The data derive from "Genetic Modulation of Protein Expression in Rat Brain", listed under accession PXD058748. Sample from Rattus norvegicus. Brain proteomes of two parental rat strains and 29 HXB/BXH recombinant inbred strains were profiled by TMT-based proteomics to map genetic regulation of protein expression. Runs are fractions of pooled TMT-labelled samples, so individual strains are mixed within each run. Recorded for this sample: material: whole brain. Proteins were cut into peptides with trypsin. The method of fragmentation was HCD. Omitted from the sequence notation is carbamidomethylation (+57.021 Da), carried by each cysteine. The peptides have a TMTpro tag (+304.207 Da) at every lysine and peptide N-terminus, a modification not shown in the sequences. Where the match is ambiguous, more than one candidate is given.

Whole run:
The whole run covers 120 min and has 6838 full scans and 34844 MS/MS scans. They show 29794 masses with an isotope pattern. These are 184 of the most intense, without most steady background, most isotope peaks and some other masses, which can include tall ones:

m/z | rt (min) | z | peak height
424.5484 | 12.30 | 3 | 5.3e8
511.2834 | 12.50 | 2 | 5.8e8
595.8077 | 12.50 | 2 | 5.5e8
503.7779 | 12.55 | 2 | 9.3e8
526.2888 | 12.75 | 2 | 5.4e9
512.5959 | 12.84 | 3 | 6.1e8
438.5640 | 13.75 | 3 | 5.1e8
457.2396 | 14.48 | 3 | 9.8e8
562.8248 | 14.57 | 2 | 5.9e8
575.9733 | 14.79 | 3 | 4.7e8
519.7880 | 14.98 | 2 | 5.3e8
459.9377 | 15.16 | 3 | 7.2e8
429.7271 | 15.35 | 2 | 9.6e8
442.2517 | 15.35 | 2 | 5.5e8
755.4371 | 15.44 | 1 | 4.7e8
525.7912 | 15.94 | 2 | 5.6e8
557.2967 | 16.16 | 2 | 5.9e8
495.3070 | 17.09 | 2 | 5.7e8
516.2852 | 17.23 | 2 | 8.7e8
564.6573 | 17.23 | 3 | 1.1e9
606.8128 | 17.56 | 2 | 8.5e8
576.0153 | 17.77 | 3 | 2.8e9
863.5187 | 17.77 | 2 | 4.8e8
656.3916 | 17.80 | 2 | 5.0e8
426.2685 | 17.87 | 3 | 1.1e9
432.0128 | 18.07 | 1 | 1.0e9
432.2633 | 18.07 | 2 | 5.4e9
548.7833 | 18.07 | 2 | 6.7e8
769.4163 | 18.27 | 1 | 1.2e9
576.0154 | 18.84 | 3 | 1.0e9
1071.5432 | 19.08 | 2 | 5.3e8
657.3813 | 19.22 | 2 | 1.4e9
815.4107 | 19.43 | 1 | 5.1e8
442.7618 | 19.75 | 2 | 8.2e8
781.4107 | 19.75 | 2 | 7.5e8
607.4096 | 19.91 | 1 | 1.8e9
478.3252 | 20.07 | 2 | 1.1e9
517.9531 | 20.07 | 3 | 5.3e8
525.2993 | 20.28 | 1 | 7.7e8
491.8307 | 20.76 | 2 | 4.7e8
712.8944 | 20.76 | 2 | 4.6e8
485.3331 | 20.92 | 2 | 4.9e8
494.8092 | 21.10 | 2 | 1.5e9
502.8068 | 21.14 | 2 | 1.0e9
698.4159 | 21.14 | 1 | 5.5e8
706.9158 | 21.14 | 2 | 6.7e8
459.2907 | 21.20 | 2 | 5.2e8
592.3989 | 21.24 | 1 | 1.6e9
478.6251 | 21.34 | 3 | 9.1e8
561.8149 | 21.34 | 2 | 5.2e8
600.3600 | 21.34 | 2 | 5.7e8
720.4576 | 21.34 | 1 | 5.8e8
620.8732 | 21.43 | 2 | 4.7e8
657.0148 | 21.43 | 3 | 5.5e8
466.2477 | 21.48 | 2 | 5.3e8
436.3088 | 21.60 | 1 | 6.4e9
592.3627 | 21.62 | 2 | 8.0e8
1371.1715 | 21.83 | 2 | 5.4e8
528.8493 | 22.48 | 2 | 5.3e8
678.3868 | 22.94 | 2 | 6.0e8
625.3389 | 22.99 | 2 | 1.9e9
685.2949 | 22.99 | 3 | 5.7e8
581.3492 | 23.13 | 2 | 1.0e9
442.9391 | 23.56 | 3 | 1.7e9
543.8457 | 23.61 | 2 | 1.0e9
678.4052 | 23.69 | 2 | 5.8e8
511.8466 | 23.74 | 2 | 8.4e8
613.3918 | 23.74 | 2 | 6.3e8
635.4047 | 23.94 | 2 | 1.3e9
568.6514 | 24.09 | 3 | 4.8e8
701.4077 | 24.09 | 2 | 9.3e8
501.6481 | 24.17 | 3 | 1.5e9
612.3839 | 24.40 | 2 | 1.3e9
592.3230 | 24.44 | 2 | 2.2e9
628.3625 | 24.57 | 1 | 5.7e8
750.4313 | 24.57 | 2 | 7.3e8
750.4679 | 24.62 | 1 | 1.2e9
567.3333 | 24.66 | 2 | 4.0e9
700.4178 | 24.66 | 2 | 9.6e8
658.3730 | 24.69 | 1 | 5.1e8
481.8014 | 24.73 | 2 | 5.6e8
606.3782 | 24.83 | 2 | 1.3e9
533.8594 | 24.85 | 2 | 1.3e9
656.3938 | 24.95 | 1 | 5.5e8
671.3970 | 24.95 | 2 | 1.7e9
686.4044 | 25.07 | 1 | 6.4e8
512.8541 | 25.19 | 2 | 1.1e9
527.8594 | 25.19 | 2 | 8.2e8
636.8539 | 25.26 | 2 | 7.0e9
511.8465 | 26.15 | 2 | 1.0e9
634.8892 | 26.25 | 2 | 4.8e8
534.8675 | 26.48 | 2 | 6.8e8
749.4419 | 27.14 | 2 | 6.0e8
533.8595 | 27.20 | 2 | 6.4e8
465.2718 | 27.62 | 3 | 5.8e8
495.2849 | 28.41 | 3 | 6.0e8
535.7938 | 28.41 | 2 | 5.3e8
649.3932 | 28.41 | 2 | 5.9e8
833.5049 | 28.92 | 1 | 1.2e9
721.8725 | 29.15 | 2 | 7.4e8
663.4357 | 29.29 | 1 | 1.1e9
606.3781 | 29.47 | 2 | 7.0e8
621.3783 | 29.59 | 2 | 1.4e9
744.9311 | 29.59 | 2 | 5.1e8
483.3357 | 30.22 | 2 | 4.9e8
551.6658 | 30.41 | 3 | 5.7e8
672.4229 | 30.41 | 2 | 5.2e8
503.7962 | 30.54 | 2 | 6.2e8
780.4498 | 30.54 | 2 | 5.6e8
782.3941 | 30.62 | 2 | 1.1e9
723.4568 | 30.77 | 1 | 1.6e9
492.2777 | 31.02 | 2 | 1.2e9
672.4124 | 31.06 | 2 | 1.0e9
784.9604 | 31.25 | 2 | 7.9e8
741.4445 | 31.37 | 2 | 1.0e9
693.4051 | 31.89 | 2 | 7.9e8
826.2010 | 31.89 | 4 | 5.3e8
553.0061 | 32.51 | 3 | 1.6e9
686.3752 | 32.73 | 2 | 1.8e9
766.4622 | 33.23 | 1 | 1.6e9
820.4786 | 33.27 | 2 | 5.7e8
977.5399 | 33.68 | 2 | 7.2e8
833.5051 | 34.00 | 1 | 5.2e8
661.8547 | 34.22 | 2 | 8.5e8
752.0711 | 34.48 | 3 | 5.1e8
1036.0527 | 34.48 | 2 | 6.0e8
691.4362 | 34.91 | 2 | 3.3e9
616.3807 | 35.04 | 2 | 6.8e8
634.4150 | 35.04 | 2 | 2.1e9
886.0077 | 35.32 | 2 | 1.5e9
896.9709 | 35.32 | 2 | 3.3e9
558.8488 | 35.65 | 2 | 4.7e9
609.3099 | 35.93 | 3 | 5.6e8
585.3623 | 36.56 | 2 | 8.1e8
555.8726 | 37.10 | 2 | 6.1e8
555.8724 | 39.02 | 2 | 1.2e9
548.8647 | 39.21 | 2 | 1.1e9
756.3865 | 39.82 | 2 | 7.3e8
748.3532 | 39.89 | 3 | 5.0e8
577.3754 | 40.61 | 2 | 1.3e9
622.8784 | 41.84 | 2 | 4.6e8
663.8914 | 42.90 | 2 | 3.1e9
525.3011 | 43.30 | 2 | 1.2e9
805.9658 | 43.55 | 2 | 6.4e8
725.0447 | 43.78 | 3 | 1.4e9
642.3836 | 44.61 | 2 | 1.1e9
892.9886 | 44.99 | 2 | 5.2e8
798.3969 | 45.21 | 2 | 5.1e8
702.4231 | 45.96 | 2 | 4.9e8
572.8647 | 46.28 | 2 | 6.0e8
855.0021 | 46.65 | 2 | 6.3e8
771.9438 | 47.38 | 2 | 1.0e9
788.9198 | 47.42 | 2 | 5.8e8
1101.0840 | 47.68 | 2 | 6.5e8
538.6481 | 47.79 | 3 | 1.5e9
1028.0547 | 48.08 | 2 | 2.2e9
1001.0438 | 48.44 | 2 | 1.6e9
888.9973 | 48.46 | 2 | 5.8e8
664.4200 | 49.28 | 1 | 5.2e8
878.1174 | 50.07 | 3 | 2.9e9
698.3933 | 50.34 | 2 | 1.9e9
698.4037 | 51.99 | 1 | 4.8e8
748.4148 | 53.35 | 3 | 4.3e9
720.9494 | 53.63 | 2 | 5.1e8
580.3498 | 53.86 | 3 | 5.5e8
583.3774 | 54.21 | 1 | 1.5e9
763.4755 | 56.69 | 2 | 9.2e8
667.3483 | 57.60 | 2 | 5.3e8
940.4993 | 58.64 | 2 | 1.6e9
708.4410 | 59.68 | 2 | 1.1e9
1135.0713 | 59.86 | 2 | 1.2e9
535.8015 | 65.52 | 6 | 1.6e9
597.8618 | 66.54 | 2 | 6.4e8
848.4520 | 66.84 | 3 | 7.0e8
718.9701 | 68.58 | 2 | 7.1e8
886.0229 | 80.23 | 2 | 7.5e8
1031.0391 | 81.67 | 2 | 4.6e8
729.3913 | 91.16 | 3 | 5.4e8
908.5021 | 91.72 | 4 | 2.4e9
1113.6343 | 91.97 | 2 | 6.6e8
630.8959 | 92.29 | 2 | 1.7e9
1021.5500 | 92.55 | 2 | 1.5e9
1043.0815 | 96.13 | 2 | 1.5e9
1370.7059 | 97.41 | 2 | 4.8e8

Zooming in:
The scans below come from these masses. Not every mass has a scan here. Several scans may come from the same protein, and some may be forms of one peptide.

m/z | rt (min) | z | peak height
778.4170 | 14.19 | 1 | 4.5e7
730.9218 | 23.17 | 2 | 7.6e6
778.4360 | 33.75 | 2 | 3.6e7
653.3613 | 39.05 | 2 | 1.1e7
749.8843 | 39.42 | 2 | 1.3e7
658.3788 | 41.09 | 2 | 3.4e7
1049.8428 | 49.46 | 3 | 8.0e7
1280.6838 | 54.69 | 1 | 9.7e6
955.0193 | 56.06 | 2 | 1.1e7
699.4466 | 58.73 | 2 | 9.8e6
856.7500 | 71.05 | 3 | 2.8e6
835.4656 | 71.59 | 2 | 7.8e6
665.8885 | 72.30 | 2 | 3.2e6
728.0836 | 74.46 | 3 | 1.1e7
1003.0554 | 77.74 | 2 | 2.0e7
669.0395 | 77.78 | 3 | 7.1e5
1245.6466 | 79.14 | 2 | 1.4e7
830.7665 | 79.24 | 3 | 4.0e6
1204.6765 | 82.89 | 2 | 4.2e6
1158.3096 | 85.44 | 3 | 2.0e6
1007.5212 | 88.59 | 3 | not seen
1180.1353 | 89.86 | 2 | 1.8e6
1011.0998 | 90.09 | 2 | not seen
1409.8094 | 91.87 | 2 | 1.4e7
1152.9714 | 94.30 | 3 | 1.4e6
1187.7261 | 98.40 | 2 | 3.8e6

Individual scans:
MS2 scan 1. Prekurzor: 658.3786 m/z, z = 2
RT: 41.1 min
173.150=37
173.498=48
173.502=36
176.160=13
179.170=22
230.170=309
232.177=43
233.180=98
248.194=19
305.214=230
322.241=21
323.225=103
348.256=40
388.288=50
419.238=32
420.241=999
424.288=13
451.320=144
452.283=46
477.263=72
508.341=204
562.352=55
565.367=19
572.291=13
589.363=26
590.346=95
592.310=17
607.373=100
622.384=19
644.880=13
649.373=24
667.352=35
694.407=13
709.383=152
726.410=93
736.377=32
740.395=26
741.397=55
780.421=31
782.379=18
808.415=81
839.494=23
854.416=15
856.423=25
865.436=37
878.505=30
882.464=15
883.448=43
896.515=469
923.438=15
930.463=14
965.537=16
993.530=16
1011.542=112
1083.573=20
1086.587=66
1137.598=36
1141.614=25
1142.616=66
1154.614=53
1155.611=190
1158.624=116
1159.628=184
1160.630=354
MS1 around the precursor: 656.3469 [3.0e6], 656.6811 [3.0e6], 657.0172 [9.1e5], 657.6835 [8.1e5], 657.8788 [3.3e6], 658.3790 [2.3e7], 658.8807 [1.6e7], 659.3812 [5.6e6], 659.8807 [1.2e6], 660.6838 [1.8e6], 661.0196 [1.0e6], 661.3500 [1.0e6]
Fragment annotation: 451.320 [y1+ +K], 508.341 [y2+ +G], 726.410 [y4+ +SM], 839.494 [y5+ +L], 896.515 [y6+ +G], 420.241 [b1+ +D], 477.263 [b2+ +G], 590.346 [b3+ +L], 808.415 [b5+ +SM], 865.436 [b6+ +G], 709.383 [y4-NH3+], 878.505 [y6-H2O+], 562.352 [a3+], 780.421 [a5+], 649.373 [p-H2O++], 305.214 [whole tag]
Leading candidate: DGLSMGK [fairly high]
From: Collagen type VIII alpha 1 chain (Col8a1, A0A8I6AA24)

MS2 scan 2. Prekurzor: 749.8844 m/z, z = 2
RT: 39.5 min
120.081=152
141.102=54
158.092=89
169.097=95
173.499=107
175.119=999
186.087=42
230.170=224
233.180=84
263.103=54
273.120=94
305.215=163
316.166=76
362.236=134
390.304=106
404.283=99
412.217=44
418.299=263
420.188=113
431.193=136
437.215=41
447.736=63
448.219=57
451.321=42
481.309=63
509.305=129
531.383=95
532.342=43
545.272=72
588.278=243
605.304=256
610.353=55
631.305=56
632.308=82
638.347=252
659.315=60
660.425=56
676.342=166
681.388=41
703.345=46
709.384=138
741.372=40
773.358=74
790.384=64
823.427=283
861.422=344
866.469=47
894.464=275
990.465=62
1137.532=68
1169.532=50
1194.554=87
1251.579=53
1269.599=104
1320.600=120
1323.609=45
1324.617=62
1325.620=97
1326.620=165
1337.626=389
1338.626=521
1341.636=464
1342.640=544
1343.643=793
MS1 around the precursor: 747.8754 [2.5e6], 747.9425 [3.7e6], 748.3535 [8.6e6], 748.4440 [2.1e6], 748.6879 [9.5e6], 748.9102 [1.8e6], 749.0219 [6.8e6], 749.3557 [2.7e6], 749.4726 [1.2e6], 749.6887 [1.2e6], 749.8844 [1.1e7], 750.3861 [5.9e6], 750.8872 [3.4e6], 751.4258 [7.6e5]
Fragment annotation: 175.119 [y1+ +R], 437.215 [y3+ +FD], 605.304 [y5+ +PA], 676.342 [y6+ +A], 790.384 [y7+ +N], 861.422 [y8+ +A], 990.465 [y9+ +E], 1137.532 [y10+ +F], 362.236 [b1+ +G], 509.305 [b2+ +F], 638.347 [b3+ +E], 709.384 [b4+ +A], 823.427 [b5+ +N], 894.464 [b6+ +A], 158.092 [y1-NH3+], 273.120 [y2-NH3+], 420.188 [y3-NH3+], 588.278 [y5-NH3+], 659.315 [y6-NH3+], 773.358 [y7-NH3+], 481.309 [a2+], 610.353 [a3+], 681.388 [a4+], 866.469 [a6+], 741.372 [p-NH3++], 141.102 [int. AP-CO], 169.097 [int. AP], 186.087 [int. AN], 263.103 [int. FD], 316.166 [int. PAF], 431.193 [int. PAFD], 120.081 [F immonium], 305.215 [whole tag]
Leading candidate: GFEANAPAFDR [high]
From: Synaptojanin-1 (Synj1, Q62910)

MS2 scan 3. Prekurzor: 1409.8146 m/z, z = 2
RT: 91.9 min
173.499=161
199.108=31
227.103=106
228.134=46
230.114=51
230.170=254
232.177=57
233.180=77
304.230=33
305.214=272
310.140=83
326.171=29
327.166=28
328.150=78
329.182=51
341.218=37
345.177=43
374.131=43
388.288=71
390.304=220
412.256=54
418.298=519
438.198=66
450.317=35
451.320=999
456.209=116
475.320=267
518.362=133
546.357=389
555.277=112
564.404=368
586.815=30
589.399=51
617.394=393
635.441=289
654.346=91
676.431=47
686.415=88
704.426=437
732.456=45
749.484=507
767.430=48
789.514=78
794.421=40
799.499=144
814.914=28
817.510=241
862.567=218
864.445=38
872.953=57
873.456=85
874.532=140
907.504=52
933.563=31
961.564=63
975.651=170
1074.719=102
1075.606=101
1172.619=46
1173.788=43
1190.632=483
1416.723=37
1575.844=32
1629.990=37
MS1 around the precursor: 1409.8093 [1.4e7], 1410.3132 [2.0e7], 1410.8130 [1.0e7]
Fragment annotation: 451.320 [y1+ +K], 564.404 [y2+ +I], 635.441 [y3+ +A], 749.484 [y4+ +N], 862.567 [y5+ +I], 975.651 [y6+ +L], 1074.719 [y7+ +V], 1173.788 [y8+ +V], 418.298 [b1+ +L], 475.320 [b2+ +G], 546.357 [b3+ +A], 617.394 [b4+ +A], 704.426 [b5+ +S], 817.510 [b6+ +L], 874.532 [b7+ +G], 961.564 [b8+ +S], 1075.606 [b9+ +N], 1190.632 [b10+ +D], 1416.723 [b12+ +PE], 732.456 [y4-NH3+], 686.415 [b5-H2O+], 799.499 [b6-H2O+], 1172.619 [b10-H2O+], 390.304 [a1+], 518.362 [a3+], 589.399 [a4+], 676.431 [a5+], 789.514 [a6+], 933.563 [a8+], 199.108 [int. PE-CO], 227.103 [int. PE], 228.134 [int. QV], 230.114 [int. TQ], 310.140 [int. PET-H2O], 328.150 [int. PET], 329.182 [int. TQV], 341.218 [int. LIN], 345.177 [int. SLGS], 374.131 [int. GSND], 412.256 [int. LINA], 456.209 [int. PETQ], 555.277 [int. PETQV], 654.346 [int. PETQVV], 305.214 [whole tag]
Leading candidate: LGAASLGSNDPETQVVLINAIK [high]
From: Talin 2 (Tln2, D3ZA84)

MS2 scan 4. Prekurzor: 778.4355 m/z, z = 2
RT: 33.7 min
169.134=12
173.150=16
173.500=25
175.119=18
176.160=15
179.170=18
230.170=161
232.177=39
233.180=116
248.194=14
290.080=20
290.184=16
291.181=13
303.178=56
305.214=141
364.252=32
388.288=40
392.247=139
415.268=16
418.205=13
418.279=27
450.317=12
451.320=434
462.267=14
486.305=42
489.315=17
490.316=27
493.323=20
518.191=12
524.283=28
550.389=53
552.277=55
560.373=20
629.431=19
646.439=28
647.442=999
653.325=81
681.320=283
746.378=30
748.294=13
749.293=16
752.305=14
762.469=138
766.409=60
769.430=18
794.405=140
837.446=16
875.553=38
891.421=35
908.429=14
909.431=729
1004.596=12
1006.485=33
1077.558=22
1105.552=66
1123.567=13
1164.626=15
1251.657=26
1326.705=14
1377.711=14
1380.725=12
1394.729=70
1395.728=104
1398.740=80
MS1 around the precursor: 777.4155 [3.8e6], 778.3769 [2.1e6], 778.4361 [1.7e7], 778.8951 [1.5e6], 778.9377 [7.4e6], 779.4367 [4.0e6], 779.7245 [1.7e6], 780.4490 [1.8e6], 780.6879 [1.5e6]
Fragment annotation: 451.320 [y1+ +K], 550.389 [y2+ +V], 647.442 [y3+ +P], 762.469 [y4+ +D], 875.553 [y5+ +I], 1004.596 [y6+ +E], 1164.626 [y7+ +C], 392.247 [b1+ +S], 552.277 [b2+ +C], 681.320 [b3+ +E], 794.405 [b4+ +I], 909.431 [b5+ +D], 1006.485 [b6+ +P], 1105.552 [b7+ +V], 629.431 [y3-H2O+], 891.421 [b5-H2O+], 364.252 [a1+], 524.283 [a2+], 653.325 [a3+], 766.409 [a4+], 1077.558 [a7+], 769.430 [p-H2O++], 290.080 [int. CE], 518.191 [int. CEID], 305.214 [whole tag]
Leading candidate: SCEIDPVK [high]
From: Ras GTPase-activating protein 2 (Rasa2, Q63713) (or a close relative)

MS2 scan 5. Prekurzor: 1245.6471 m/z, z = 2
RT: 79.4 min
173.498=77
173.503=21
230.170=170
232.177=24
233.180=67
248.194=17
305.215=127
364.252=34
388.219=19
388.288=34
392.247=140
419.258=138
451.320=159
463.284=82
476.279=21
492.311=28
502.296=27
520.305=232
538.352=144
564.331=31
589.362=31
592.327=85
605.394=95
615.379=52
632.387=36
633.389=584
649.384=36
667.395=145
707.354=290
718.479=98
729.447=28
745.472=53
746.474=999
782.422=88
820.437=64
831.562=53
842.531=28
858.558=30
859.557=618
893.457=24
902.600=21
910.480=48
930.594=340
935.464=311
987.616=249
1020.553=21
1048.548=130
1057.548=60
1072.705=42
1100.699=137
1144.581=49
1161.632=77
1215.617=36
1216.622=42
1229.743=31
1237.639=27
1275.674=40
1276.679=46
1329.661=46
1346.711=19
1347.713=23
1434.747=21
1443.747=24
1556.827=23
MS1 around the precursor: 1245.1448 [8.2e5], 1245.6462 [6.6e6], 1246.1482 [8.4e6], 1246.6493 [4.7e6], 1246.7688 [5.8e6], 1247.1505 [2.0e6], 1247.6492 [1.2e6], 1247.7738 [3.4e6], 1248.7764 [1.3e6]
Fragment annotation: 451.320 [y1+ +K], 538.352 [y2+ +S], 667.395 [y3+ +E], 782.422 [y4+ +D], 910.480 [y5+ +Q], 1057.548 [y6+ +F], 1144.581 [y7+ +S], 1215.617 [y8+ +A], 1329.661 [y9+ +N], 392.247 [b1+ +S], 463.284 [b2+ +A], 592.327 [b3+ +E], 707.354 [b4+ +D], 820.437 [b5+ +L], 935.464 [b6+ +D], 1048.548 [b7+ +L], 1161.632 [b8+ +L], 1275.674 [b9+ +N], 1346.711 [b10+ +A], 649.384 [y3-H2O+], 893.457 [y5-NH3+], 364.252 [a1+], 564.331 [a3+], 1020.553 [a7+], 305.215 [whole tag], 1216.622 [y8+ M+1], 1276.679 [b9+ M+1], 1347.713 [b10+ M+1]
Leading candidate: SAEDLDLLNASFQDESK [high]
From: Synaptojanin-1 (Synj1, Q62910)

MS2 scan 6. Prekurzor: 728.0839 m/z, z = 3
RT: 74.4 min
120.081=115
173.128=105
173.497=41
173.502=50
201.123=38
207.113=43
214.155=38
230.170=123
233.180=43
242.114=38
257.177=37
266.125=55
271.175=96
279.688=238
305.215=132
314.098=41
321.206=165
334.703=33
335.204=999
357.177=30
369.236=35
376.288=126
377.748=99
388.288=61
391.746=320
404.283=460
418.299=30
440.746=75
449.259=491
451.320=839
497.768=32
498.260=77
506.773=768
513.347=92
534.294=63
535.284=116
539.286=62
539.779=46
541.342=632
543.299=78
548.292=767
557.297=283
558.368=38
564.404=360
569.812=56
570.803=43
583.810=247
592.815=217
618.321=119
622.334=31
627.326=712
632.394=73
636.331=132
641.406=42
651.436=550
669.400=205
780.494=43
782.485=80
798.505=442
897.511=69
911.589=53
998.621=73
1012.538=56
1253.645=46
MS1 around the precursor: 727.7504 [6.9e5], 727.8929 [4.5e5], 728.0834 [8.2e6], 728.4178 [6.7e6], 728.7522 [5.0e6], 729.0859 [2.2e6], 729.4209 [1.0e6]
Fragment annotation: 451.320 [y1+ +K], 564.404 [y2+ +L], 651.436 [y3+ +S], 798.505 [y4+ +F], 911.589 [y5+ +I], 998.621 [y6+ +S], 404.283 [b1+ +V], 541.342 [b2+ +H], 271.175 [b2++], 669.400 [b3+ +Q], 335.204 [b3++], 782.485 [b4+ +L], 391.746 [b4++], 897.511 [b5+ +D], 449.259 [b5++], 1012.538 [b6+ +D], 506.773 [b6++], 557.297 [b7++ +T], 592.815 [b8++ +A], 636.331 [b9++ +S], 780.494 [y4-H2O+], 440.746 [b5-NH3++], 497.768 [b6-H2O++], 498.260 [b6-NH3++], 548.292 [b7-H2O++], 583.810 [b8-H2O++], 1253.645 [b9-H2O+], 627.326 [b9-H2O++], 376.288 [a1+], 513.347 [a2+], 641.406 [a3+], 173.128 [int. SI-CO], 201.123 [int. SI], 266.125 [int. HQ], 357.177 [int. QLD], 120.081 [F immonium], 305.215 [whole tag]
Leading candidate: VHQLDDTASIFSLK [high]
From: Cyclin-dependent kinase 18 (Cdk18, O35832)

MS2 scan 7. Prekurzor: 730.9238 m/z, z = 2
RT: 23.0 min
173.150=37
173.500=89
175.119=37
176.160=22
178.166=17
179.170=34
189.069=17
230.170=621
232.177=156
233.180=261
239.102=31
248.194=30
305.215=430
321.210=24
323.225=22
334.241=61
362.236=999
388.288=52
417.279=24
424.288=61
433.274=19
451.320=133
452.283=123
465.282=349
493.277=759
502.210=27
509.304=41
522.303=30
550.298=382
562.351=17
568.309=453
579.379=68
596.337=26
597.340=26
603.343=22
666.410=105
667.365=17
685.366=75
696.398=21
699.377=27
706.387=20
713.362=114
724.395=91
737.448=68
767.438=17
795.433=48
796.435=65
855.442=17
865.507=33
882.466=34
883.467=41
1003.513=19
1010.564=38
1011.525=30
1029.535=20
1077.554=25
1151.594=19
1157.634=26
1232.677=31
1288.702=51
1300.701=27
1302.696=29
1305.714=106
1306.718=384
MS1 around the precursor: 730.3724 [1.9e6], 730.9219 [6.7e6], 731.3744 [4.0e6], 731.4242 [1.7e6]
Fragment annotation: 451.320 [y1+ +K], 579.379 [y2+ +Q], 666.410 [y3+ +S], 737.448 [y4+ +A], 865.507 [y5+ +Q], 452.283 [b1+ +F], 509.304 [b2+ +G], 596.337 [b3+ +S], 724.395 [b4+ +Q], 795.433 [b5+ +A], 882.466 [b6+ +S], 562.351 [y2-NH3+], 706.387 [b4-H2O+], 424.288 [a1+], 696.398 [a4+], 767.438 [a5+], 305.215 [whole tag]
Leading candidate: FGSQASQK [fairly high]
From: ADP-ribosylation factor GTPase-activating protein 1 (Arfgap1, Q62848)

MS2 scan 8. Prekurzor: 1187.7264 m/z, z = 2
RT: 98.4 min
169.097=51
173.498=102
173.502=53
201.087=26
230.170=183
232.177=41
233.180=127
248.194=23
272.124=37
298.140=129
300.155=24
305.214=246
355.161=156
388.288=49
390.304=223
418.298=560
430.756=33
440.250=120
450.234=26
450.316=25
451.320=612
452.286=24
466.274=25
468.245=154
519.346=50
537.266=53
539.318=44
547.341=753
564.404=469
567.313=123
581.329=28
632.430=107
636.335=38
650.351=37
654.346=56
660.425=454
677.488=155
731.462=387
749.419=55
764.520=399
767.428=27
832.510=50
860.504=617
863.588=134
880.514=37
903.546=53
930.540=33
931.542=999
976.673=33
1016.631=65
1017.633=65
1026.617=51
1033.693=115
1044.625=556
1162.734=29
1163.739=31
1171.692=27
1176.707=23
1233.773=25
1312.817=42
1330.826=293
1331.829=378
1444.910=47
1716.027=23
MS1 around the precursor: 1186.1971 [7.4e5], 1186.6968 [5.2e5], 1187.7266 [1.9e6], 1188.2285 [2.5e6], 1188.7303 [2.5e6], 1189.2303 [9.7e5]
Fragment annotation: 451.320 [y1+ +K], 564.404 [y2+ +L], 677.488 [y3+ +I], 764.520 [y4+ +S], 863.588 [y5+ +V], 976.673 [y6+ +L], 1033.693 [y7+ +G], 1162.734 [y8+ +E], 1233.773 [y9+ +A], 1330.826 [y10+ +P], 418.298 [b1+ +I], 547.341 [b2+ +E], 660.425 [b3+ +I], 731.462 [b4+ +A], 860.504 [b5+ +E], 931.542 [b6+ +A], 1044.625 [b7+ +I], 1312.817 [y10-H2O+], 1026.617 [b7-H2O+], 390.304 [a1+], 519.346 [a2+], 632.430 [a3+], 832.510 [a5+], 903.546 [a6+], 1016.631 [a7+], 169.097 [int. PA], 201.087 [int. AE], 272.124 [int. AEA], 298.140 [int. PAE], 300.155 [int. EGL], 355.161 [int. PAEG], 468.245 [int. PAEGL], 567.313 [int. PAEGLV], 305.214 [whole tag], 1017.633 [a7+ M+1], 1163.739 [y8+ M+1], 1331.829 [y10+ M+1]
Leading candidate: IEIAEAIPAEGLVSILK [high]
From: Consortin, connexin sorting protein (Cnst, A0A8I5ZKG8)

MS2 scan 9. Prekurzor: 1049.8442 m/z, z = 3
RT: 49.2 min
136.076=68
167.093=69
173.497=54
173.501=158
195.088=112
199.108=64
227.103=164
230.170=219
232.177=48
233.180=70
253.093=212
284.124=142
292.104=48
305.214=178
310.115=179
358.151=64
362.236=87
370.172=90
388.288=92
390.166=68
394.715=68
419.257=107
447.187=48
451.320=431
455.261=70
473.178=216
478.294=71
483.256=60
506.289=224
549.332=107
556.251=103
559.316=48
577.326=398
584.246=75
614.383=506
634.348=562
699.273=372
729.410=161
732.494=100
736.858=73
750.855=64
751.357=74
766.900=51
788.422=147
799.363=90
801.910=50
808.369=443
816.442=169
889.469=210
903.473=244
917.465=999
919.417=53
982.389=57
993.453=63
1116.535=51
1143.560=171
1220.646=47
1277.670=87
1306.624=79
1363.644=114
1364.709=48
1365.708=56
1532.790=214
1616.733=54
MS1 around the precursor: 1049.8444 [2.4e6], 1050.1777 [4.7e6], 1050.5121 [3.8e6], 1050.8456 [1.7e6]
Fragment annotation: 451.320 [y1+ +K], 614.383 [y2+ +Y], 729.410 [y3+ +D], 816.442 [y4+ +S], 903.473 [y5+ +S], 1220.646 [y8+ +GIF], 1277.670 [y9+ +G], 1364.709 [y10+ +S], 1532.790 [y12+ +PA], 766.900 [y12++], 362.236 [b1+ +G], 419.257 [b2+ +G], 506.289 [b3+ +S], 577.326 [b4+ +A], 634.348 [b5+ +G], 788.422 [b7+ +PG], 917.465 [b8+ +E], 1143.560 [b10+ +PE], 1306.624 [b11+ +Y], 1363.644 [b12+ +G], 750.855 [b13++ +H], 808.369 [b14++ +D], 559.316 [b4-H2O+], 799.363 [b14-H2O++], 478.294 [a3+], 549.332 [a4+], 889.469 [a8+], 167.093 [int. GH-CO], 195.088 [int. GH], 199.108 [int. EP-CO], 227.103 [int. EP], 253.093 [int. HD], 284.124 [int. PGE], 310.115 [int. GHD], 358.151 [int. YGH], 370.172 [int. PASGG], 390.166 [int. PEY], 447.187 [int. PEYG], 473.178 [int. YGHD], 483.256 [int. PASGGI], 584.246 [int. PEYGH], 699.273 [int. PEYGHD], 136.076 [Y immonium], 305.214 [whole tag], 751.357 [b13++ M+1], 1365.708 [y10+ M+1]
Leading candidate: GGSAGPGEPEYGHDPASGGIFSSDYK [high]
From: AP-3 complex subunit beta (Ap3b2, A0ABK0LB40)

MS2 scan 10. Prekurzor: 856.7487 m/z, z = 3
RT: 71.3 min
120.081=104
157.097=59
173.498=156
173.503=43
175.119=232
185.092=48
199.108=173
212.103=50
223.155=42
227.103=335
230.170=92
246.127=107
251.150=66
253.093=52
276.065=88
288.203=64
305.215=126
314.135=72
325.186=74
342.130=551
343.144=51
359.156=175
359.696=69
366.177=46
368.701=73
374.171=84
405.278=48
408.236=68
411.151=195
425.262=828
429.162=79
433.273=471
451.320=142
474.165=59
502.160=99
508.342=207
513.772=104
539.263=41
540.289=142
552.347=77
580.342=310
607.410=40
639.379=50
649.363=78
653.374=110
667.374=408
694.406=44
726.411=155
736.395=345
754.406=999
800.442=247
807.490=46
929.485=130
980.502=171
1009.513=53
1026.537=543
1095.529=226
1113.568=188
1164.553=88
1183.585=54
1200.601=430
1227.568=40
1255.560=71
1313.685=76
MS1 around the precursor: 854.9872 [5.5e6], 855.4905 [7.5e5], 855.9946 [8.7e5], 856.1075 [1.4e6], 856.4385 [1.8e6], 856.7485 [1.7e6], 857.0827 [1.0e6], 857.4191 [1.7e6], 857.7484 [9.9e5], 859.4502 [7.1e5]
Fragment annotation: 175.119 [y1+ +R], 288.203 [y2+ +I], 425.262 [y3+ +H], 540.289 [y4+ +D], 653.374 [y5+ +L], 800.442 [y6+ +F], 929.485 [y7+ +E], 1026.537 [y8+ +P], 513.772 [y8++], 1113.568 [y9+ +S], 1200.601 [y10+ +S], 1313.685 [y11+ +L], 433.273 [b1+ +Q], 580.342 [b2+ +F], 667.374 [b3+ +S], 754.406 [b4+ +S], 980.502 [b6+ +PE], 1095.529 [b7+ +D], 1255.560 [b8+ +C], 408.236 [y3-NH3+], 1009.513 [y8-NH3+], 1183.585 [y10-NH3+], 649.363 [b3-H2O+], 736.395 [b4-H2O+], 405.278 [a1+], 552.347 [a2+], 639.379 [a3+], 726.411 [a4+], 1227.568 [a8+], 157.097 [int. SP-CO], 185.092 [int. SP], 199.108 [int. PE-CO], 223.155 [int. HI-CO], 227.103 [int. PE], 251.150 [int. HI], 253.093 [int. DH], 276.065 [int. DC], 314.135 [int. SPE], 342.130 [int. PED], 366.177 [int. LDH], 374.171 [int. PEF], 429.162 [int. SPED], 502.160 [int. PEDC], 120.081 [F immonium], 305.215 [whole tag]
Leading candidate: QFSSPEDCLSSPEFLDHIR [high]
From: Neuroglobin (Ngb, Q99JA8)

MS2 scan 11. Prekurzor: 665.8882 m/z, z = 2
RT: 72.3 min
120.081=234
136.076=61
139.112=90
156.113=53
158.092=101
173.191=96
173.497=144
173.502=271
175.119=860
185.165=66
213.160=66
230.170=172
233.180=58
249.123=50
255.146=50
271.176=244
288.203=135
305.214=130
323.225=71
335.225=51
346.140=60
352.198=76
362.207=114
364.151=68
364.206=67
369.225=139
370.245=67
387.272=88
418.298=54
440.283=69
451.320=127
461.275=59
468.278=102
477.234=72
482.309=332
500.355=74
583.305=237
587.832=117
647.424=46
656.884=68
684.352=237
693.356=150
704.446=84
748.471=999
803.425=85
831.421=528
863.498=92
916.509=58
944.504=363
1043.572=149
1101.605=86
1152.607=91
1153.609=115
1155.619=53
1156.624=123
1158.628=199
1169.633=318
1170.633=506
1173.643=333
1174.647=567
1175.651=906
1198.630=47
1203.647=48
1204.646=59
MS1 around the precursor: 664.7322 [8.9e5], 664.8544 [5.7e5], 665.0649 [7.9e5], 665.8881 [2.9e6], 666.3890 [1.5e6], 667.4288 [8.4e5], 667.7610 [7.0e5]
Fragment annotation: 175.119 [y1+ +R], 288.203 [y2+ +I], 387.272 [y3+ +V], 500.355 [y4+ +L], 647.424 [y5+ +F], 748.471 [y6+ +T], 863.498 [y7+ +D], 468.278 [b1+ +Y], 583.305 [b2+ +D], 684.352 [b3+ +T], 831.421 [b4+ +F], 944.504 [b5+ +L], 1043.572 [b6+ +V], 158.092 [y1-NH3+], 271.176 [y2-NH3+], 370.245 [y3-NH3+], 440.283 [a1+], 803.425 [a4+], 916.509 [a5+], 656.884 [p-H2O++], 185.165 [int. LV-CO], 213.160 [int. LV], 249.123 [int. TF], 346.140 [int. DTF-H2O], 362.207 [int. TFL], 364.151 [int. DTF], 461.275 [int. TFLV], 477.234 [int. DTFL], 120.081 [F immonium], 136.076 [Y immonium], 305.214 [whole tag]
Leading candidate: YDTFLVIR [high]
From: Lectin, mannose-binding 2-like (Lman2l, A0A8I6G604)

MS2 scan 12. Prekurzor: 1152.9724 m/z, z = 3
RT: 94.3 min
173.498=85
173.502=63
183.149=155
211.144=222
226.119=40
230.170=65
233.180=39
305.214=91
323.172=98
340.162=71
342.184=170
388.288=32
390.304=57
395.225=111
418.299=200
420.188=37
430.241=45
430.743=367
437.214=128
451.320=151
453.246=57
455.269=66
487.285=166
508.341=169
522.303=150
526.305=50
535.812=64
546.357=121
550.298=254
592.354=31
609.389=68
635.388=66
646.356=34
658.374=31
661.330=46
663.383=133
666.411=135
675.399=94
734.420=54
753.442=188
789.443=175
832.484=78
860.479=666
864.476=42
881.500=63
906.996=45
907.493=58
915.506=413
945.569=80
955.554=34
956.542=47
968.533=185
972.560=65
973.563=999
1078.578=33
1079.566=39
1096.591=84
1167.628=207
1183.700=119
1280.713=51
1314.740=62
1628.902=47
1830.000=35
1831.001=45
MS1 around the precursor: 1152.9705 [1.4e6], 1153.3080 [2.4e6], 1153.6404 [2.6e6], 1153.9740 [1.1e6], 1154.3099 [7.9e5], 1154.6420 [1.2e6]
Fragment annotation: 451.320 [y1+ +K], 508.341 [y2+ +G], 609.389 [y3+ +T], 666.411 [y4+ +G], 753.442 [y5+ +S], 881.500 [y6+ +Q], 968.533 [y7+ +S], 1096.591 [y8+ +Q], 1167.628 [y9+ +A], 1280.713 [y10+ +I], 1830.000 [y15+], 915.506 [y15++], 418.299 [b1+ +I], 546.357 [b2+ +Q], 675.399 [b3+ +E], 789.443 [b4+ +N], 860.479 [b5+ +A], 973.563 [b6+ +L], 1183.700 [b8+ +PL], 1314.740 [b9+ +M], 864.476 [y6-NH3+], 1078.578 [y8-H2O+], 1079.566 [y8-NH3+], 906.996 [y15-NH3++], 658.374 [b3-NH3+], 955.554 [b6-H2O+], 956.542 [b6-NH3+], 390.304 [a1+], 832.484 [a5+], 945.569 [a6+], 183.149 [int. LP-CO], 211.144 [int. LP], 226.119 [int. PQ], 323.172 [int. PPQ], 340.162 [int. PQN], 342.184 [int. PLM], 437.214 [int. PPQN], 453.246 [int. PQNL], 455.269 [int. LPLM], 526.305 [int. PLMLA], 550.298 [int. PPQNL], 663.383 [int. PPQNLI], 305.214 [whole tag], 907.493 [y15-NH3++ M+1], 1831.001 [y15+ M+1]
Leading candidate: IQENALPLMLAEPPQNLIAQSQSGTGK [high]
From: RNA helicase (Ddx19b, A0A8I6GAE6)

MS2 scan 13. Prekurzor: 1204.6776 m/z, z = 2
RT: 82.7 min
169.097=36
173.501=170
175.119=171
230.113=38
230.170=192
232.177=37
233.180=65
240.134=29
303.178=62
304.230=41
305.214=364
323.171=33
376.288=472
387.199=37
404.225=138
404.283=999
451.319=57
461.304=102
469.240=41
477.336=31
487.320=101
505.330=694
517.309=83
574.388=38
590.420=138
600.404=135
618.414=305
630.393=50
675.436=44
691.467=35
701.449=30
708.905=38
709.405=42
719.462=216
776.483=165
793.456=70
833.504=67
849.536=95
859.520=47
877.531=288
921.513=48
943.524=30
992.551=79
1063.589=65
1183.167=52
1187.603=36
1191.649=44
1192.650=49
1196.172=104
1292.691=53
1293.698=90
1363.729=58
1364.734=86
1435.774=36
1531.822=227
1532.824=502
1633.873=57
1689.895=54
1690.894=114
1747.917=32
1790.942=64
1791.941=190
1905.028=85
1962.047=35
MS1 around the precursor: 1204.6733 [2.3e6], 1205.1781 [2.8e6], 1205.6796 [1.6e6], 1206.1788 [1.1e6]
Fragment annotation: 175.119 [y1+ +R], 303.178 [y2+ +Q], 404.225 [y3+ +T], 517.309 [y4+ +I], 630.393 [y5+ +L], 793.456 [y6+ +Y], 921.513 [y7+ +Q], 992.551 [y8+ +A], 1063.589 [y9+ +A], 1191.649 [y10+ +Q], 1292.691 [y11+ +T], 1363.729 [y12+ +A], 1531.822 [y14+ +PA], 1689.895 [y16+ +GT], 1790.942 [y17+ +T], 404.283 [b1+ +V], 505.330 [b2+ +T], 618.414 [b3+ +I], 719.462 [b4+ +T], 776.483 [b5+ +G], 877.531 [b6+ +T], 387.199 [y3-NH3+], 487.320 [b2-H2O+], 600.404 [b3-H2O+], 701.449 [b4-H2O+], 859.520 [b6-H2O+], 376.288 [a1+], 477.336 [a2+], 590.420 [a3+], 691.467 [a4+], 849.536 [a6+], 1196.172 [p-NH3++], 169.097 [int. PA], 230.113 [int. TQ], 240.134 [int. PAA], 469.240 [int. PAATQ], 305.214 [whole tag], 1192.650 [y10+ M+1], 1364.734 [y12+ M+1]
Leading candidate: VTITGTPAATQAAQYLITQR [high]
From: RNA-binding protein Nova-1 (Nova1, Q80WA4)

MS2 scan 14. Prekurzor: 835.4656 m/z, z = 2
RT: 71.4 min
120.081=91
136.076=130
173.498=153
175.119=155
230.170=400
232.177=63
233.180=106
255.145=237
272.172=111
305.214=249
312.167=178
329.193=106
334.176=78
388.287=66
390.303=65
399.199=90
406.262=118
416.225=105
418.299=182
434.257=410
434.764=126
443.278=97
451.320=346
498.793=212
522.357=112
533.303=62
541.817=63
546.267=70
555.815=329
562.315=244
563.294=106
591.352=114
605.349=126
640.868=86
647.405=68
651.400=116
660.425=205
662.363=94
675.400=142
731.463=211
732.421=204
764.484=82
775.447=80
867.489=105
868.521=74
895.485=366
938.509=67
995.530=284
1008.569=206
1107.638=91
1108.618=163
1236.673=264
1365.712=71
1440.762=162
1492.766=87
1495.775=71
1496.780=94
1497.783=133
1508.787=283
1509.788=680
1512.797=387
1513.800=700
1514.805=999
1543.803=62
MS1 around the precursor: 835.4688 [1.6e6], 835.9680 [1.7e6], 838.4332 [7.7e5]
Fragment annotation: 175.119 [y1+ +R], 272.172 [y2+ +P], 329.193 [y3+ +G], 416.225 [y4+ +S], 563.294 [y5+ +F], 662.363 [y6+ +V], 775.447 [y7+ +I], 938.509 [y8+ +Y], 995.530 [y9+ +G], 1108.618 [y10+ +L], 1236.673 [y11+ +Q], 434.257 [b1+ +E], 562.315 [b2+ +Q], 675.400 [b3+ +L], 732.421 [b4+ +G], 895.485 [b5+ +Y], 1008.569 [b6+ +I], 1107.638 [b7+ +V], 255.145 [y2-NH3+], 312.167 [y3-NH3+], 399.199 [y4-NH3+], 546.267 [y5-NH3+], 406.262 [a1+], 647.405 [a3+], 867.489 [a5+], 334.176 [int. LGY], 120.081 [F immonium], 136.076 [Y immonium], 305.214 [whole tag]
Leading candidate: EQLGYIVFSGPR [high]
From: Insulin-degrading enzyme (Ide, P35559)
Likely co-fragmented peptide: ILEAHQNVAQMSLIEAK (3+), giving 451.320 [y1+], 522.357 [y2+], 651.400 [y3+], 660.425 [b3+], 731.463 [b4+], 764.484 [y4+], 868.521 [b5+]

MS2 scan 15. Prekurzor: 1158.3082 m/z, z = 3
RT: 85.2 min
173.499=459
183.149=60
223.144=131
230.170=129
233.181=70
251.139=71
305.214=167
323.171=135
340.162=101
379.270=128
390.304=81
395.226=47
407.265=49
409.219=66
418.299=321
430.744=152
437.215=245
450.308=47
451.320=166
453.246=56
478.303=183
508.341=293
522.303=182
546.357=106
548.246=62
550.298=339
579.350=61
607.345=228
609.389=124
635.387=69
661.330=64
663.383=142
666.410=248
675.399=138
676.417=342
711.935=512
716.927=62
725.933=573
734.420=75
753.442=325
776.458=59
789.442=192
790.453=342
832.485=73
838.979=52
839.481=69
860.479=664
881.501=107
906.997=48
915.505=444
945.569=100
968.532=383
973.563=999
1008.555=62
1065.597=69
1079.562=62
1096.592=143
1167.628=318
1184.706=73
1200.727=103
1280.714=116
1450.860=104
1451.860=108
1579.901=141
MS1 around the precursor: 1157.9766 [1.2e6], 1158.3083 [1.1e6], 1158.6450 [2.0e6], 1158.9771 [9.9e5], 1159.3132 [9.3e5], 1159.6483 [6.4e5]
Compared with scan 12, the neutral mass is about 16.01 Da heavier. Recurring here: that scan's y4+, y5+, y6+, y7+, y8+, y9+, y10+ and y15++.
Fragment annotation: 451.320 [y1+ +K], 508.341 [y2+ +G], 609.389 [y3+ +T], 666.410 [y4+ +G], 753.442 [y5+ +S], 881.501 [y6+ +Q], 968.532 [y7+ +S], 1096.592 [y8+ +Q], 1167.628 [y9+ +A], 1280.714 [y10+ +I], 915.505 [y15++], 418.299 [b1+ +I], 546.357 [b2+ +Q], 675.399 [b3+ +E], 789.442 [b4+ +N], 860.479 [b5+ +A], 973.563 [b6+ +L], 1079.562 [y8-NH3+], 906.997 [y15-NH3++], 1450.860 [b11-CH4SO+], 1579.901 [b12-CH4SO+], 390.304 [a1+], 832.485 [a5+], 945.569 [a6+], 323.171 [int. PPQ], 340.162 [int. PQN], 437.215 [int. PPQN], 453.246 [int. PQNL], 550.298 [int. PPQNL], 663.383 [int. PPQNLI], 305.214 [whole tag], 1451.860 [b11-CH4SO+ M+1]
Leading candidate: IQENALPLM(ox)LAEPPQNLIAQSQSGTGK [high]
From: RNA helicase (Ddx19b, A0A8I6GAE6)

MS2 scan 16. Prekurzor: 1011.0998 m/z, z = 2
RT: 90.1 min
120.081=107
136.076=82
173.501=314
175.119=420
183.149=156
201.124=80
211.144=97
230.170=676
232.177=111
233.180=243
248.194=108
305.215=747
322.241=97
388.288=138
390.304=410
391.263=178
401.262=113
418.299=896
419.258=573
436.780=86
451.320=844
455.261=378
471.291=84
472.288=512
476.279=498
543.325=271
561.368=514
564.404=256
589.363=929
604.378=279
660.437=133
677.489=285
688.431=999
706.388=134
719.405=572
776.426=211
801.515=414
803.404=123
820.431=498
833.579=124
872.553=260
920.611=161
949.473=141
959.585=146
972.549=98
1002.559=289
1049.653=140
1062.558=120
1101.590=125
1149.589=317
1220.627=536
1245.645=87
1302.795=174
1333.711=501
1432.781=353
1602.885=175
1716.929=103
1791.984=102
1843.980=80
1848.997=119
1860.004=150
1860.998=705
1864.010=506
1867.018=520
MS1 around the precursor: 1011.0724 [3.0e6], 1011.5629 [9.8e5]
Fragment annotation: 451.320 [y1+ +K], 564.404 [y2+ +L], 677.489 [y3+ +L], 833.579 [y5+ +GV], 920.611 [y6+ +S], 1049.653 [y7+ +E], 1302.795 [y10+ +GPV], 418.299 [b1+ +I], 604.378 [b2+ +W], 719.405 [b3+ +D], 776.426 [b4+ +G], 972.549 [b6+ +PV], 1101.590 [b7+ +E], 1245.645 [b9+ +SG], 390.304 [a1+], 305.215 [whole tag]
Leading candidate: IWDGPVESGVLLK [high]
From: CUB and Sushi multiple domains 2 (Csmd2, A0ABK0LJ80)

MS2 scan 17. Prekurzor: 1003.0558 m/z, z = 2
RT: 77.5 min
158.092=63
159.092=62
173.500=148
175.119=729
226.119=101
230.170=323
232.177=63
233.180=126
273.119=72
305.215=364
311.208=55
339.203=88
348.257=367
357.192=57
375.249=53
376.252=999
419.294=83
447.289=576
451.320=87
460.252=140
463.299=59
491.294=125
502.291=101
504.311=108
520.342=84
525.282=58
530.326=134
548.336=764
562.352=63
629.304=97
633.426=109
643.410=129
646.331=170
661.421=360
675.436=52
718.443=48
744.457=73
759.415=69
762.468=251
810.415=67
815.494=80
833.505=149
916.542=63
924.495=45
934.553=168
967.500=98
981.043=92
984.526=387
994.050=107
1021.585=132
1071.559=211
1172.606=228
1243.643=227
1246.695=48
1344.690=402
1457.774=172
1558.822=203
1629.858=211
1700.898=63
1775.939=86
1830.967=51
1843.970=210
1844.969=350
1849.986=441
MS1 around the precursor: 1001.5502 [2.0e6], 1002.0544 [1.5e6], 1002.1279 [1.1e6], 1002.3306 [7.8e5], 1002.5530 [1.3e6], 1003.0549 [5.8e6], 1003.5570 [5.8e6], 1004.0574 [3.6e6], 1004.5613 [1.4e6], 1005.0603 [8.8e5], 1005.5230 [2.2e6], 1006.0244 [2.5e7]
Fragment annotation: 175.119 [y1+ +R], 460.252 [y4+ +GLD], 646.331 [y5+ +W], 759.415 [y6+ +L], 984.526 [y9+ +PGA], 1071.559 [y10+ +S], 1172.606 [y11+ +T], 1243.643 [y12+ +A], 1344.690 [y13+ +T], 1457.774 [y14+ +I], 1558.822 [y15+ +T], 1629.858 [y16+ +A], 376.252 [b1+ +A], 447.289 [b2+ +A], 548.336 [b3+ +T], 661.421 [b4+ +I], 762.468 [b5+ +T], 833.505 [b6+ +A], 934.553 [b7+ +T], 1021.585 [b8+ +S], 1246.695 [b11+ +PGA], 158.092 [y1-NH3+], 273.119 [y2-NH3+], 629.304 [y5-NH3+], 967.500 [y9-NH3+], 530.326 [b3-H2O+], 643.410 [b4-H2O+], 744.457 [b5-H2O+], 815.494 [b6-H2O+], 916.542 [b7-H2O+], 348.257 [a1+], 419.294 [a2+], 520.342 [a3+], 633.426 [a4+], 994.050 [p-H2O++], 226.119 [int. PGA], 339.203 [int. PGAL], 357.192 [int. LWG], 525.282 [int. PGALW], 159.092 [W immonium], 305.215 [whole tag]
Leading candidate: AATITATSPGALWGLDR [high]
From: cAMP-dependent protein kinase type II-beta regulatory subunit (Prkar2b, P12369)

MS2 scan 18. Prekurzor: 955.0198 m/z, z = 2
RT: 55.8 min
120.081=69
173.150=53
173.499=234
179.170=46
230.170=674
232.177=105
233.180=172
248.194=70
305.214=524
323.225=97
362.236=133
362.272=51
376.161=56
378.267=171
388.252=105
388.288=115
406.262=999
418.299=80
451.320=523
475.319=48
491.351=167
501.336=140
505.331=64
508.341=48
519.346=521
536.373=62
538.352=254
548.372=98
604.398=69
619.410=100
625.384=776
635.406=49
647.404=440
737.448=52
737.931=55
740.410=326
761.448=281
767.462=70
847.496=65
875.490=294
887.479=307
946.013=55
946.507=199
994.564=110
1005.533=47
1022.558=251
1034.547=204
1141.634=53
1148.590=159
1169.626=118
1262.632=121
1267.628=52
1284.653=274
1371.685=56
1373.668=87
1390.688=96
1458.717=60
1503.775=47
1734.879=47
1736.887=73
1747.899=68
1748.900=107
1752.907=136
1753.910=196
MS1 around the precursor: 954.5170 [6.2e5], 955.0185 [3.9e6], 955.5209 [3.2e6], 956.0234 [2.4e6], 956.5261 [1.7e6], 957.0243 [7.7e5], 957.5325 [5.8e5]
Fragment annotation: 451.320 [y1+ +K], 538.352 [y2+ +S], 625.384 [y3+ +S], 740.410 [y4+ +D], 887.479 [y5+ +F], 1034.547 [y6+ +F], 1148.590 [y7+ +N], 1262.632 [y8+ +N], 1390.688 [y9+ +Q], 1503.775 [y10+ +I], 406.262 [b1+ +T], 519.346 [b2+ +I], 647.404 [b3+ +Q], 761.448 [b4+ +N], 875.490 [b5+ +N], 1022.558 [b6+ +F], 1169.626 [b7+ +F], 1284.653 [b8+ +D], 1371.685 [b9+ +S], 1458.717 [b10+ +S], 1373.668 [y9-NH3+], 501.336 [b2-H2O+], 1005.533 [b6-NH3+], 1267.628 [b8-NH3+], 378.267 [a1+], 491.351 [a2+], 619.410 [a3+], 847.496 [a5+], 994.564 [a6+], 1141.634 [a7+], 946.013 [p-H2O++], 946.507 [p-NH3++], 376.161 [int. NNF], 120.081 [F immonium], 305.214 [whole tag]
Leading candidate: TIQNNFFDSSK [high]
From: Synaptojanin-1 (Synj1, Q62910)

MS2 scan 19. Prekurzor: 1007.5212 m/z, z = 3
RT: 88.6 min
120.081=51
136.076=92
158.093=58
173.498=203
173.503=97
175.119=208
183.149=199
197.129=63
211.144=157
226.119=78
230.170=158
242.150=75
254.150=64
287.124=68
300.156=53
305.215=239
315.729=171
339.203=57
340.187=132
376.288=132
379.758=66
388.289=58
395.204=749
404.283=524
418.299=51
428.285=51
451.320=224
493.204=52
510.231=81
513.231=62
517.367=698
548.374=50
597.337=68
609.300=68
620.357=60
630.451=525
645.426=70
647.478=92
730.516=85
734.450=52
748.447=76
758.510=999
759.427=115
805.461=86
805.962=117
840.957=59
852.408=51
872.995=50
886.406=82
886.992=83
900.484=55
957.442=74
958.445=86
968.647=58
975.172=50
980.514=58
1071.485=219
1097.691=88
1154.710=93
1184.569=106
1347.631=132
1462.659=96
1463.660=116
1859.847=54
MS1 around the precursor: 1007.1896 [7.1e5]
Fragment annotation: 175.119 [y1+ +R], 395.204 [y3+ +GY], 510.231 [y4+ +D], 609.300 [y5+ +V], 886.406 [y7+ +NY], 957.442 [y8+ +A], 1071.485 [y9+ +N], 1184.569 [y10+ +I], 1347.631 [y11+ +Y], 1462.659 [y12+ +D], 404.283 [b1+ +V], 517.367 [b2+ +I], 630.451 [b3+ +L], 758.510 [b4+ +Q], 968.647 [b6+ +PL], 1097.691 [b7+ +E], 1154.710 [b8+ +G], 158.093 [y1-NH3+], 493.204 [y4-NH3+], 1859.847 [y17-CH4SO+], 376.288 [a1+], 730.516 [a4+], 183.149 [int. PL-CO], 211.144 [int. PL], 226.119 [int. QP], 242.150 [int. LQ], 300.156 [int. LEG], 339.203 [int. LQP], 340.187 [int. PLE], 136.076 [Y immonium], 305.215 [whole tag], 958.445 [y8+ M+1], 1463.660 [y12+ M+1]
Leading candidate: VILQPLEGIM(ox)GSDYINANYVDGYR [high]
From: Receptor-type tyrosine-protein phosphatase S (Ptprs, Q64605)

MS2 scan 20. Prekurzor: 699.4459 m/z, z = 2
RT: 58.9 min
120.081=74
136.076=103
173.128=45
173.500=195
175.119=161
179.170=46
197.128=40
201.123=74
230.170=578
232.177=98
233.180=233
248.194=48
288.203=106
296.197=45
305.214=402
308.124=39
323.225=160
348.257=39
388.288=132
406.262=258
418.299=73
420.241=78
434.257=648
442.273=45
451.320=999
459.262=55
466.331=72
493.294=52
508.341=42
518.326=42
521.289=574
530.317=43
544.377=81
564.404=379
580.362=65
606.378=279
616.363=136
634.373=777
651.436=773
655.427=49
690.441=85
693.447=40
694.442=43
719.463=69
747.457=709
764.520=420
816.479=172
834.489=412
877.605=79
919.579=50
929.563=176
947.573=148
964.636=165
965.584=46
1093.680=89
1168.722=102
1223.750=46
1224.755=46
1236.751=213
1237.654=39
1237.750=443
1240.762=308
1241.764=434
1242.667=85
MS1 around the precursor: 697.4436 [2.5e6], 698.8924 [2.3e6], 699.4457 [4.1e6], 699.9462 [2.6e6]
Fragment annotation: 451.320 [y1+ +K], 564.404 [y2+ +L], 651.436 [y3+ +S], 764.520 [y4+ +I], 877.605 [y5+ +I], 964.636 [y6+ +S], 434.257 [b1+ +E], 521.289 [b2+ +S], 634.373 [b3+ +I], 747.457 [b4+ +I], 834.489 [b5+ +S], 947.573 [b6+ +L], 616.363 [b3-H2O+], 816.479 [b5-H2O+], 929.563 [b6-H2O+], 406.262 [a1+], 493.294 [a2+], 606.378 [a3+], 719.463 [a4+], 919.579 [a6+], 690.441 [p-H2O++], 173.128 [int. SI-CO], 201.123 [int. SI], 305.214 [whole tag]
Leading candidate: ESIISLK [fairly high]
From: Exocyst complex component 3 (Exoc3, Q62825)

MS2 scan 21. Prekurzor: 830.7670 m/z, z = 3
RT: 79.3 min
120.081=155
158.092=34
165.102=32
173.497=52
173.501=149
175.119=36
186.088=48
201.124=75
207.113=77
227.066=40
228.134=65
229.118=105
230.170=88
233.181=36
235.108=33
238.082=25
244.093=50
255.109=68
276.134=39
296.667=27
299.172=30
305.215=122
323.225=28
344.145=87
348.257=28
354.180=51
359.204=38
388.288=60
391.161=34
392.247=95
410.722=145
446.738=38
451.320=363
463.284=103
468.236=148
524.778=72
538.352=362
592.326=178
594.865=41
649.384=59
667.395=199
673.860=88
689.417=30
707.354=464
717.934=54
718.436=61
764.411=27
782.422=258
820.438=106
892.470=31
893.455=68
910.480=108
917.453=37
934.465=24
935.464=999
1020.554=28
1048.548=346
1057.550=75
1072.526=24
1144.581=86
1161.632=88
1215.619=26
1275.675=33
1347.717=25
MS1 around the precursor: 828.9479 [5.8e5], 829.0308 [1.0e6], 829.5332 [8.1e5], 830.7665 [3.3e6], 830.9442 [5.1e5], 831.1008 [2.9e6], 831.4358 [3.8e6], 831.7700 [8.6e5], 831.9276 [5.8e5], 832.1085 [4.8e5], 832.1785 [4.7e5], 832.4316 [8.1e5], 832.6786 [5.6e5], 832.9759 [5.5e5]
Same neutral mass as scan 5, at another charge and at about the same time. The peaks in common include scan 5's y1+, y2+, y3+, y4+, y5+, y6+, y7+ and y8+.
Fragment annotation: 451.320 [y1+ +K], 538.352 [y2+ +S], 667.395 [y3+ +E], 782.422 [y4+ +D], 910.480 [y5+ +Q], 1057.550 [y6+ +F], 1144.581 [y7+ +S], 1215.619 [y8+ +A], 892.470 [y13++], 392.247 [b1+ +S], 463.284 [b2+ +A], 592.326 [b3+ +E], 707.354 [b4+ +D], 820.438 [b5+ +L], 935.464 [b6+ +D], 1048.548 [b7+ +L], 1161.632 [b8+ +L], 1275.675 [b9+ +N], 649.384 [y3-H2O+], 764.411 [y4-H2O+], 893.455 [y5-NH3+], 446.738 [y5-H2O++], 917.453 [b6-H2O+], 1020.554 [a7+], 158.092 [int. NA-CO], 186.088 [int. NA], 201.124 [int. DL-CO], 207.113 [int. SF-CO], 228.134 [int. LN], 229.118 [int. DL], 235.108 [int. SF], 244.093 [int. QD], 276.134 [int. FQ], 299.172 [int. LNA], 344.145 [int. DLD], 391.161 [int. FQD], 120.081 [F immonium], 305.215 [whole tag]
Leading candidate: SAEDLDLLNASFQDESK [high]
From: Synaptojanin-1 (Synj1, Q62910)

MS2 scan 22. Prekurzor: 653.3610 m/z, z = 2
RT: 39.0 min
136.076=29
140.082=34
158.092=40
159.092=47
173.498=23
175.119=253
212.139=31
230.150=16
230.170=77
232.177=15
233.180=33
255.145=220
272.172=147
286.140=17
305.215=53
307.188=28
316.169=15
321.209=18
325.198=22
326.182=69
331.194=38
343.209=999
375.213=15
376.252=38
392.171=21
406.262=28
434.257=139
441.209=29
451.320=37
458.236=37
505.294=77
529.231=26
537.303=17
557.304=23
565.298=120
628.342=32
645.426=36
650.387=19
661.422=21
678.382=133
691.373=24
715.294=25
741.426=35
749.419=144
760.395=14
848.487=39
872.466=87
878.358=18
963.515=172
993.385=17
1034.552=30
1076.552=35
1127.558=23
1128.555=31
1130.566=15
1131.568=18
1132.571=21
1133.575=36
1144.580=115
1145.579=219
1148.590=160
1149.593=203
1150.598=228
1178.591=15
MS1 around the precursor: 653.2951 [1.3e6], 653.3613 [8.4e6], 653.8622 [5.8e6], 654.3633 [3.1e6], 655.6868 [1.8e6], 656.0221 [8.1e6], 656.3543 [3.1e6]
Fragment annotation: 175.119 [y1+ +R], 272.172 [y2+ +P], 343.209 [y3+ +A], 458.236 [y4+ +D], 557.304 [y5+ +V], 628.342 [y6+ +A], 741.426 [y7+ +L], 872.466 [y8+ +M], 434.257 [b1+ +E], 565.298 [b2+ +M], 678.382 [b3+ +L], 749.419 [b4+ +A], 848.487 [b5+ +V], 963.515 [b6+ +D], 1034.552 [b7+ +A], 158.092 [y1-NH3+], 255.145 [y2-NH3+], 325.198 [y3-H2O+], 326.182 [y3-NH3+], 441.209 [y4-NH3+], 406.262 [a1+], 537.303 [a2+], 650.387 [a3+], 286.140 [int. AVD], 316.169 [int. MLA], 305.215 [whole tag]
Leading candidate: EMLAVDAPR [high]
From: Insulin-degrading enzyme (Ide, P35559)

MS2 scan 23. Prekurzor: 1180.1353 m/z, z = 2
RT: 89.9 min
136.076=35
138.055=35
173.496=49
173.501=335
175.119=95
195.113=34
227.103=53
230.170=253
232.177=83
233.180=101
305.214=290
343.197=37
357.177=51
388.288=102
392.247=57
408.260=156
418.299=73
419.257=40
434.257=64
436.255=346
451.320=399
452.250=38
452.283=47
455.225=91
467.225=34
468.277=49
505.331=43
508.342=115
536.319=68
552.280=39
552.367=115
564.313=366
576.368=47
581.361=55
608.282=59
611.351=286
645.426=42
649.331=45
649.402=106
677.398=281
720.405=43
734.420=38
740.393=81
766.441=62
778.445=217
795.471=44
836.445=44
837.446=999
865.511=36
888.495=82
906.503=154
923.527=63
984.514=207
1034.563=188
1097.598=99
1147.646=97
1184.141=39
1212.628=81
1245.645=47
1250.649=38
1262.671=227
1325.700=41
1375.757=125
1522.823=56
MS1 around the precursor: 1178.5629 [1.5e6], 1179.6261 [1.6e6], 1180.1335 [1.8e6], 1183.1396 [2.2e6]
Fragment annotation: 451.320 [y1+ +K], 611.351 [y2+ +C], 740.393 [y3+ +E], 837.446 [y4+ +P], 984.514 [y5+ +F], 1097.598 [y6+ +L], 1212.628 [y7+ +D], 1325.700 [y8+ +L], 436.255 [b1+ +M], 564.313 [b2+ +Q], 677.398 [b3+ +L], 778.445 [b4+ +T], 906.503 [b5+ +Q], 1034.563 [b6+ +Q], 1147.646 [b7+ +L], 1262.671 [b8+ +D], 1375.757 [b9+ +L], 1522.823 [b10+ +F], 888.495 [b5-H2O+], 1245.645 [b8-NH3+], 408.260 [a1+], 536.319 [a2+], 649.402 [a3+], 227.103 [int. PE], 343.197 [int. QLT], 357.177 [int. QLD], 305.214 [whole tag]
Leading candidate: MQLTQQLDLFPECK [high]
From: EKC/KEOPS complex subunit Tprkb (Tprkb, Q5PQR8)

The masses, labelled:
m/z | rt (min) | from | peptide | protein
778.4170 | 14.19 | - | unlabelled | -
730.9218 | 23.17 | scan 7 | FGSQASQK | Arfgap1
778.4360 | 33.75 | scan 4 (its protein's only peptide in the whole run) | SCEIDPVK | Rasa2 (or a close relative) (rests on one peptide)
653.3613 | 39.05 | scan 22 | EMLAVDAPR | Ide
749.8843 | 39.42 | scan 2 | GFEANAPAFDR | Synj1
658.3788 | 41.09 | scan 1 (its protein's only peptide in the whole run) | DGLSMGK | Col8a1 (rests on one peptide)
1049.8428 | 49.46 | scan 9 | GGSAGPGEPEYGHDPASGGIFSSDYK | Ap3b2
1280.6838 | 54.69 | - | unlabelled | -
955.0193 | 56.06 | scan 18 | TIQNNFFDSSK | Synj1
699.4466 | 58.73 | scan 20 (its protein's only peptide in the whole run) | ESIISLK | Exoc3 (rests on one peptide)
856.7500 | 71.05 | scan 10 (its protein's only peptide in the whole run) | QFSSPEDCLSSPEFLDHIR | Ngb (rests on one peptide)
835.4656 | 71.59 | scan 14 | EQLGYIVFSGPR | Ide
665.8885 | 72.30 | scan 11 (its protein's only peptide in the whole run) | YDTFLVIR | Lman2l (rests on one peptide)
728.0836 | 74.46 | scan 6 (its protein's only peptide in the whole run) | VHQLDDTASIFSLK | Cdk18 (rests on one peptide)
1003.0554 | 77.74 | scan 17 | AATITATSPGALWGLDR | Prkar2b
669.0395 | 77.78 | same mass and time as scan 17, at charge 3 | AATITATSPGALWGLDR | Prkar2b
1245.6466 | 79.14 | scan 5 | SAEDLDLLNASFQDESK | Synj1
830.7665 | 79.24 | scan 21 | SAEDLDLLNASFQDESK | Synj1
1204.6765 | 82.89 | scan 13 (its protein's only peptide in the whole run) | VTITGTPAATQAAQYLITQR | Nova1 (rests on one peptide)
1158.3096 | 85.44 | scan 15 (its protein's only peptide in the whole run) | IQENALPLM(ox)LAEPPQNLIAQSQSGTGK | Ddx19b (rests on one peptide)
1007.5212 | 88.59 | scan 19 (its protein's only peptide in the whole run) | VILQPLEGIM(ox)GSDYINANYVDGYR | Ptprs (rests on one peptide)
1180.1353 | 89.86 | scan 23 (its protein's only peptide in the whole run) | MQLTQQLDLFPECK | Tprkb (rests on one peptide)
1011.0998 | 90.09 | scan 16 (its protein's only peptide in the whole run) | IWDGPVESGVLLK | Csmd2 (rests on one peptide)
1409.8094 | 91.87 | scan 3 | LGAASLGSNDPETQVVLINAIK | Tln2
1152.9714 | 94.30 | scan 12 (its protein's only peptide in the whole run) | IQENALPLMLAEPPQNLIAQSQSGTGK | Ddx19b (rests on one peptide)
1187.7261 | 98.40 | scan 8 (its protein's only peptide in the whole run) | IEIAEAIPAEGLVSILK | Cnst (rests on one peptide)

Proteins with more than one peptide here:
- Scans 2, 5, 18 and 21: 3 peptides of Synaptojanin-1 (Synj1, Q62910). These scans cover residues 274-284, 462-472 and 820-836 of its 1574 residues.
- Scans 14 and 22: 2 peptides of Insulin-degrading enzyme (Ide, P35559). These scans cover residues 827-838 and 942-950 of its 1019 residues.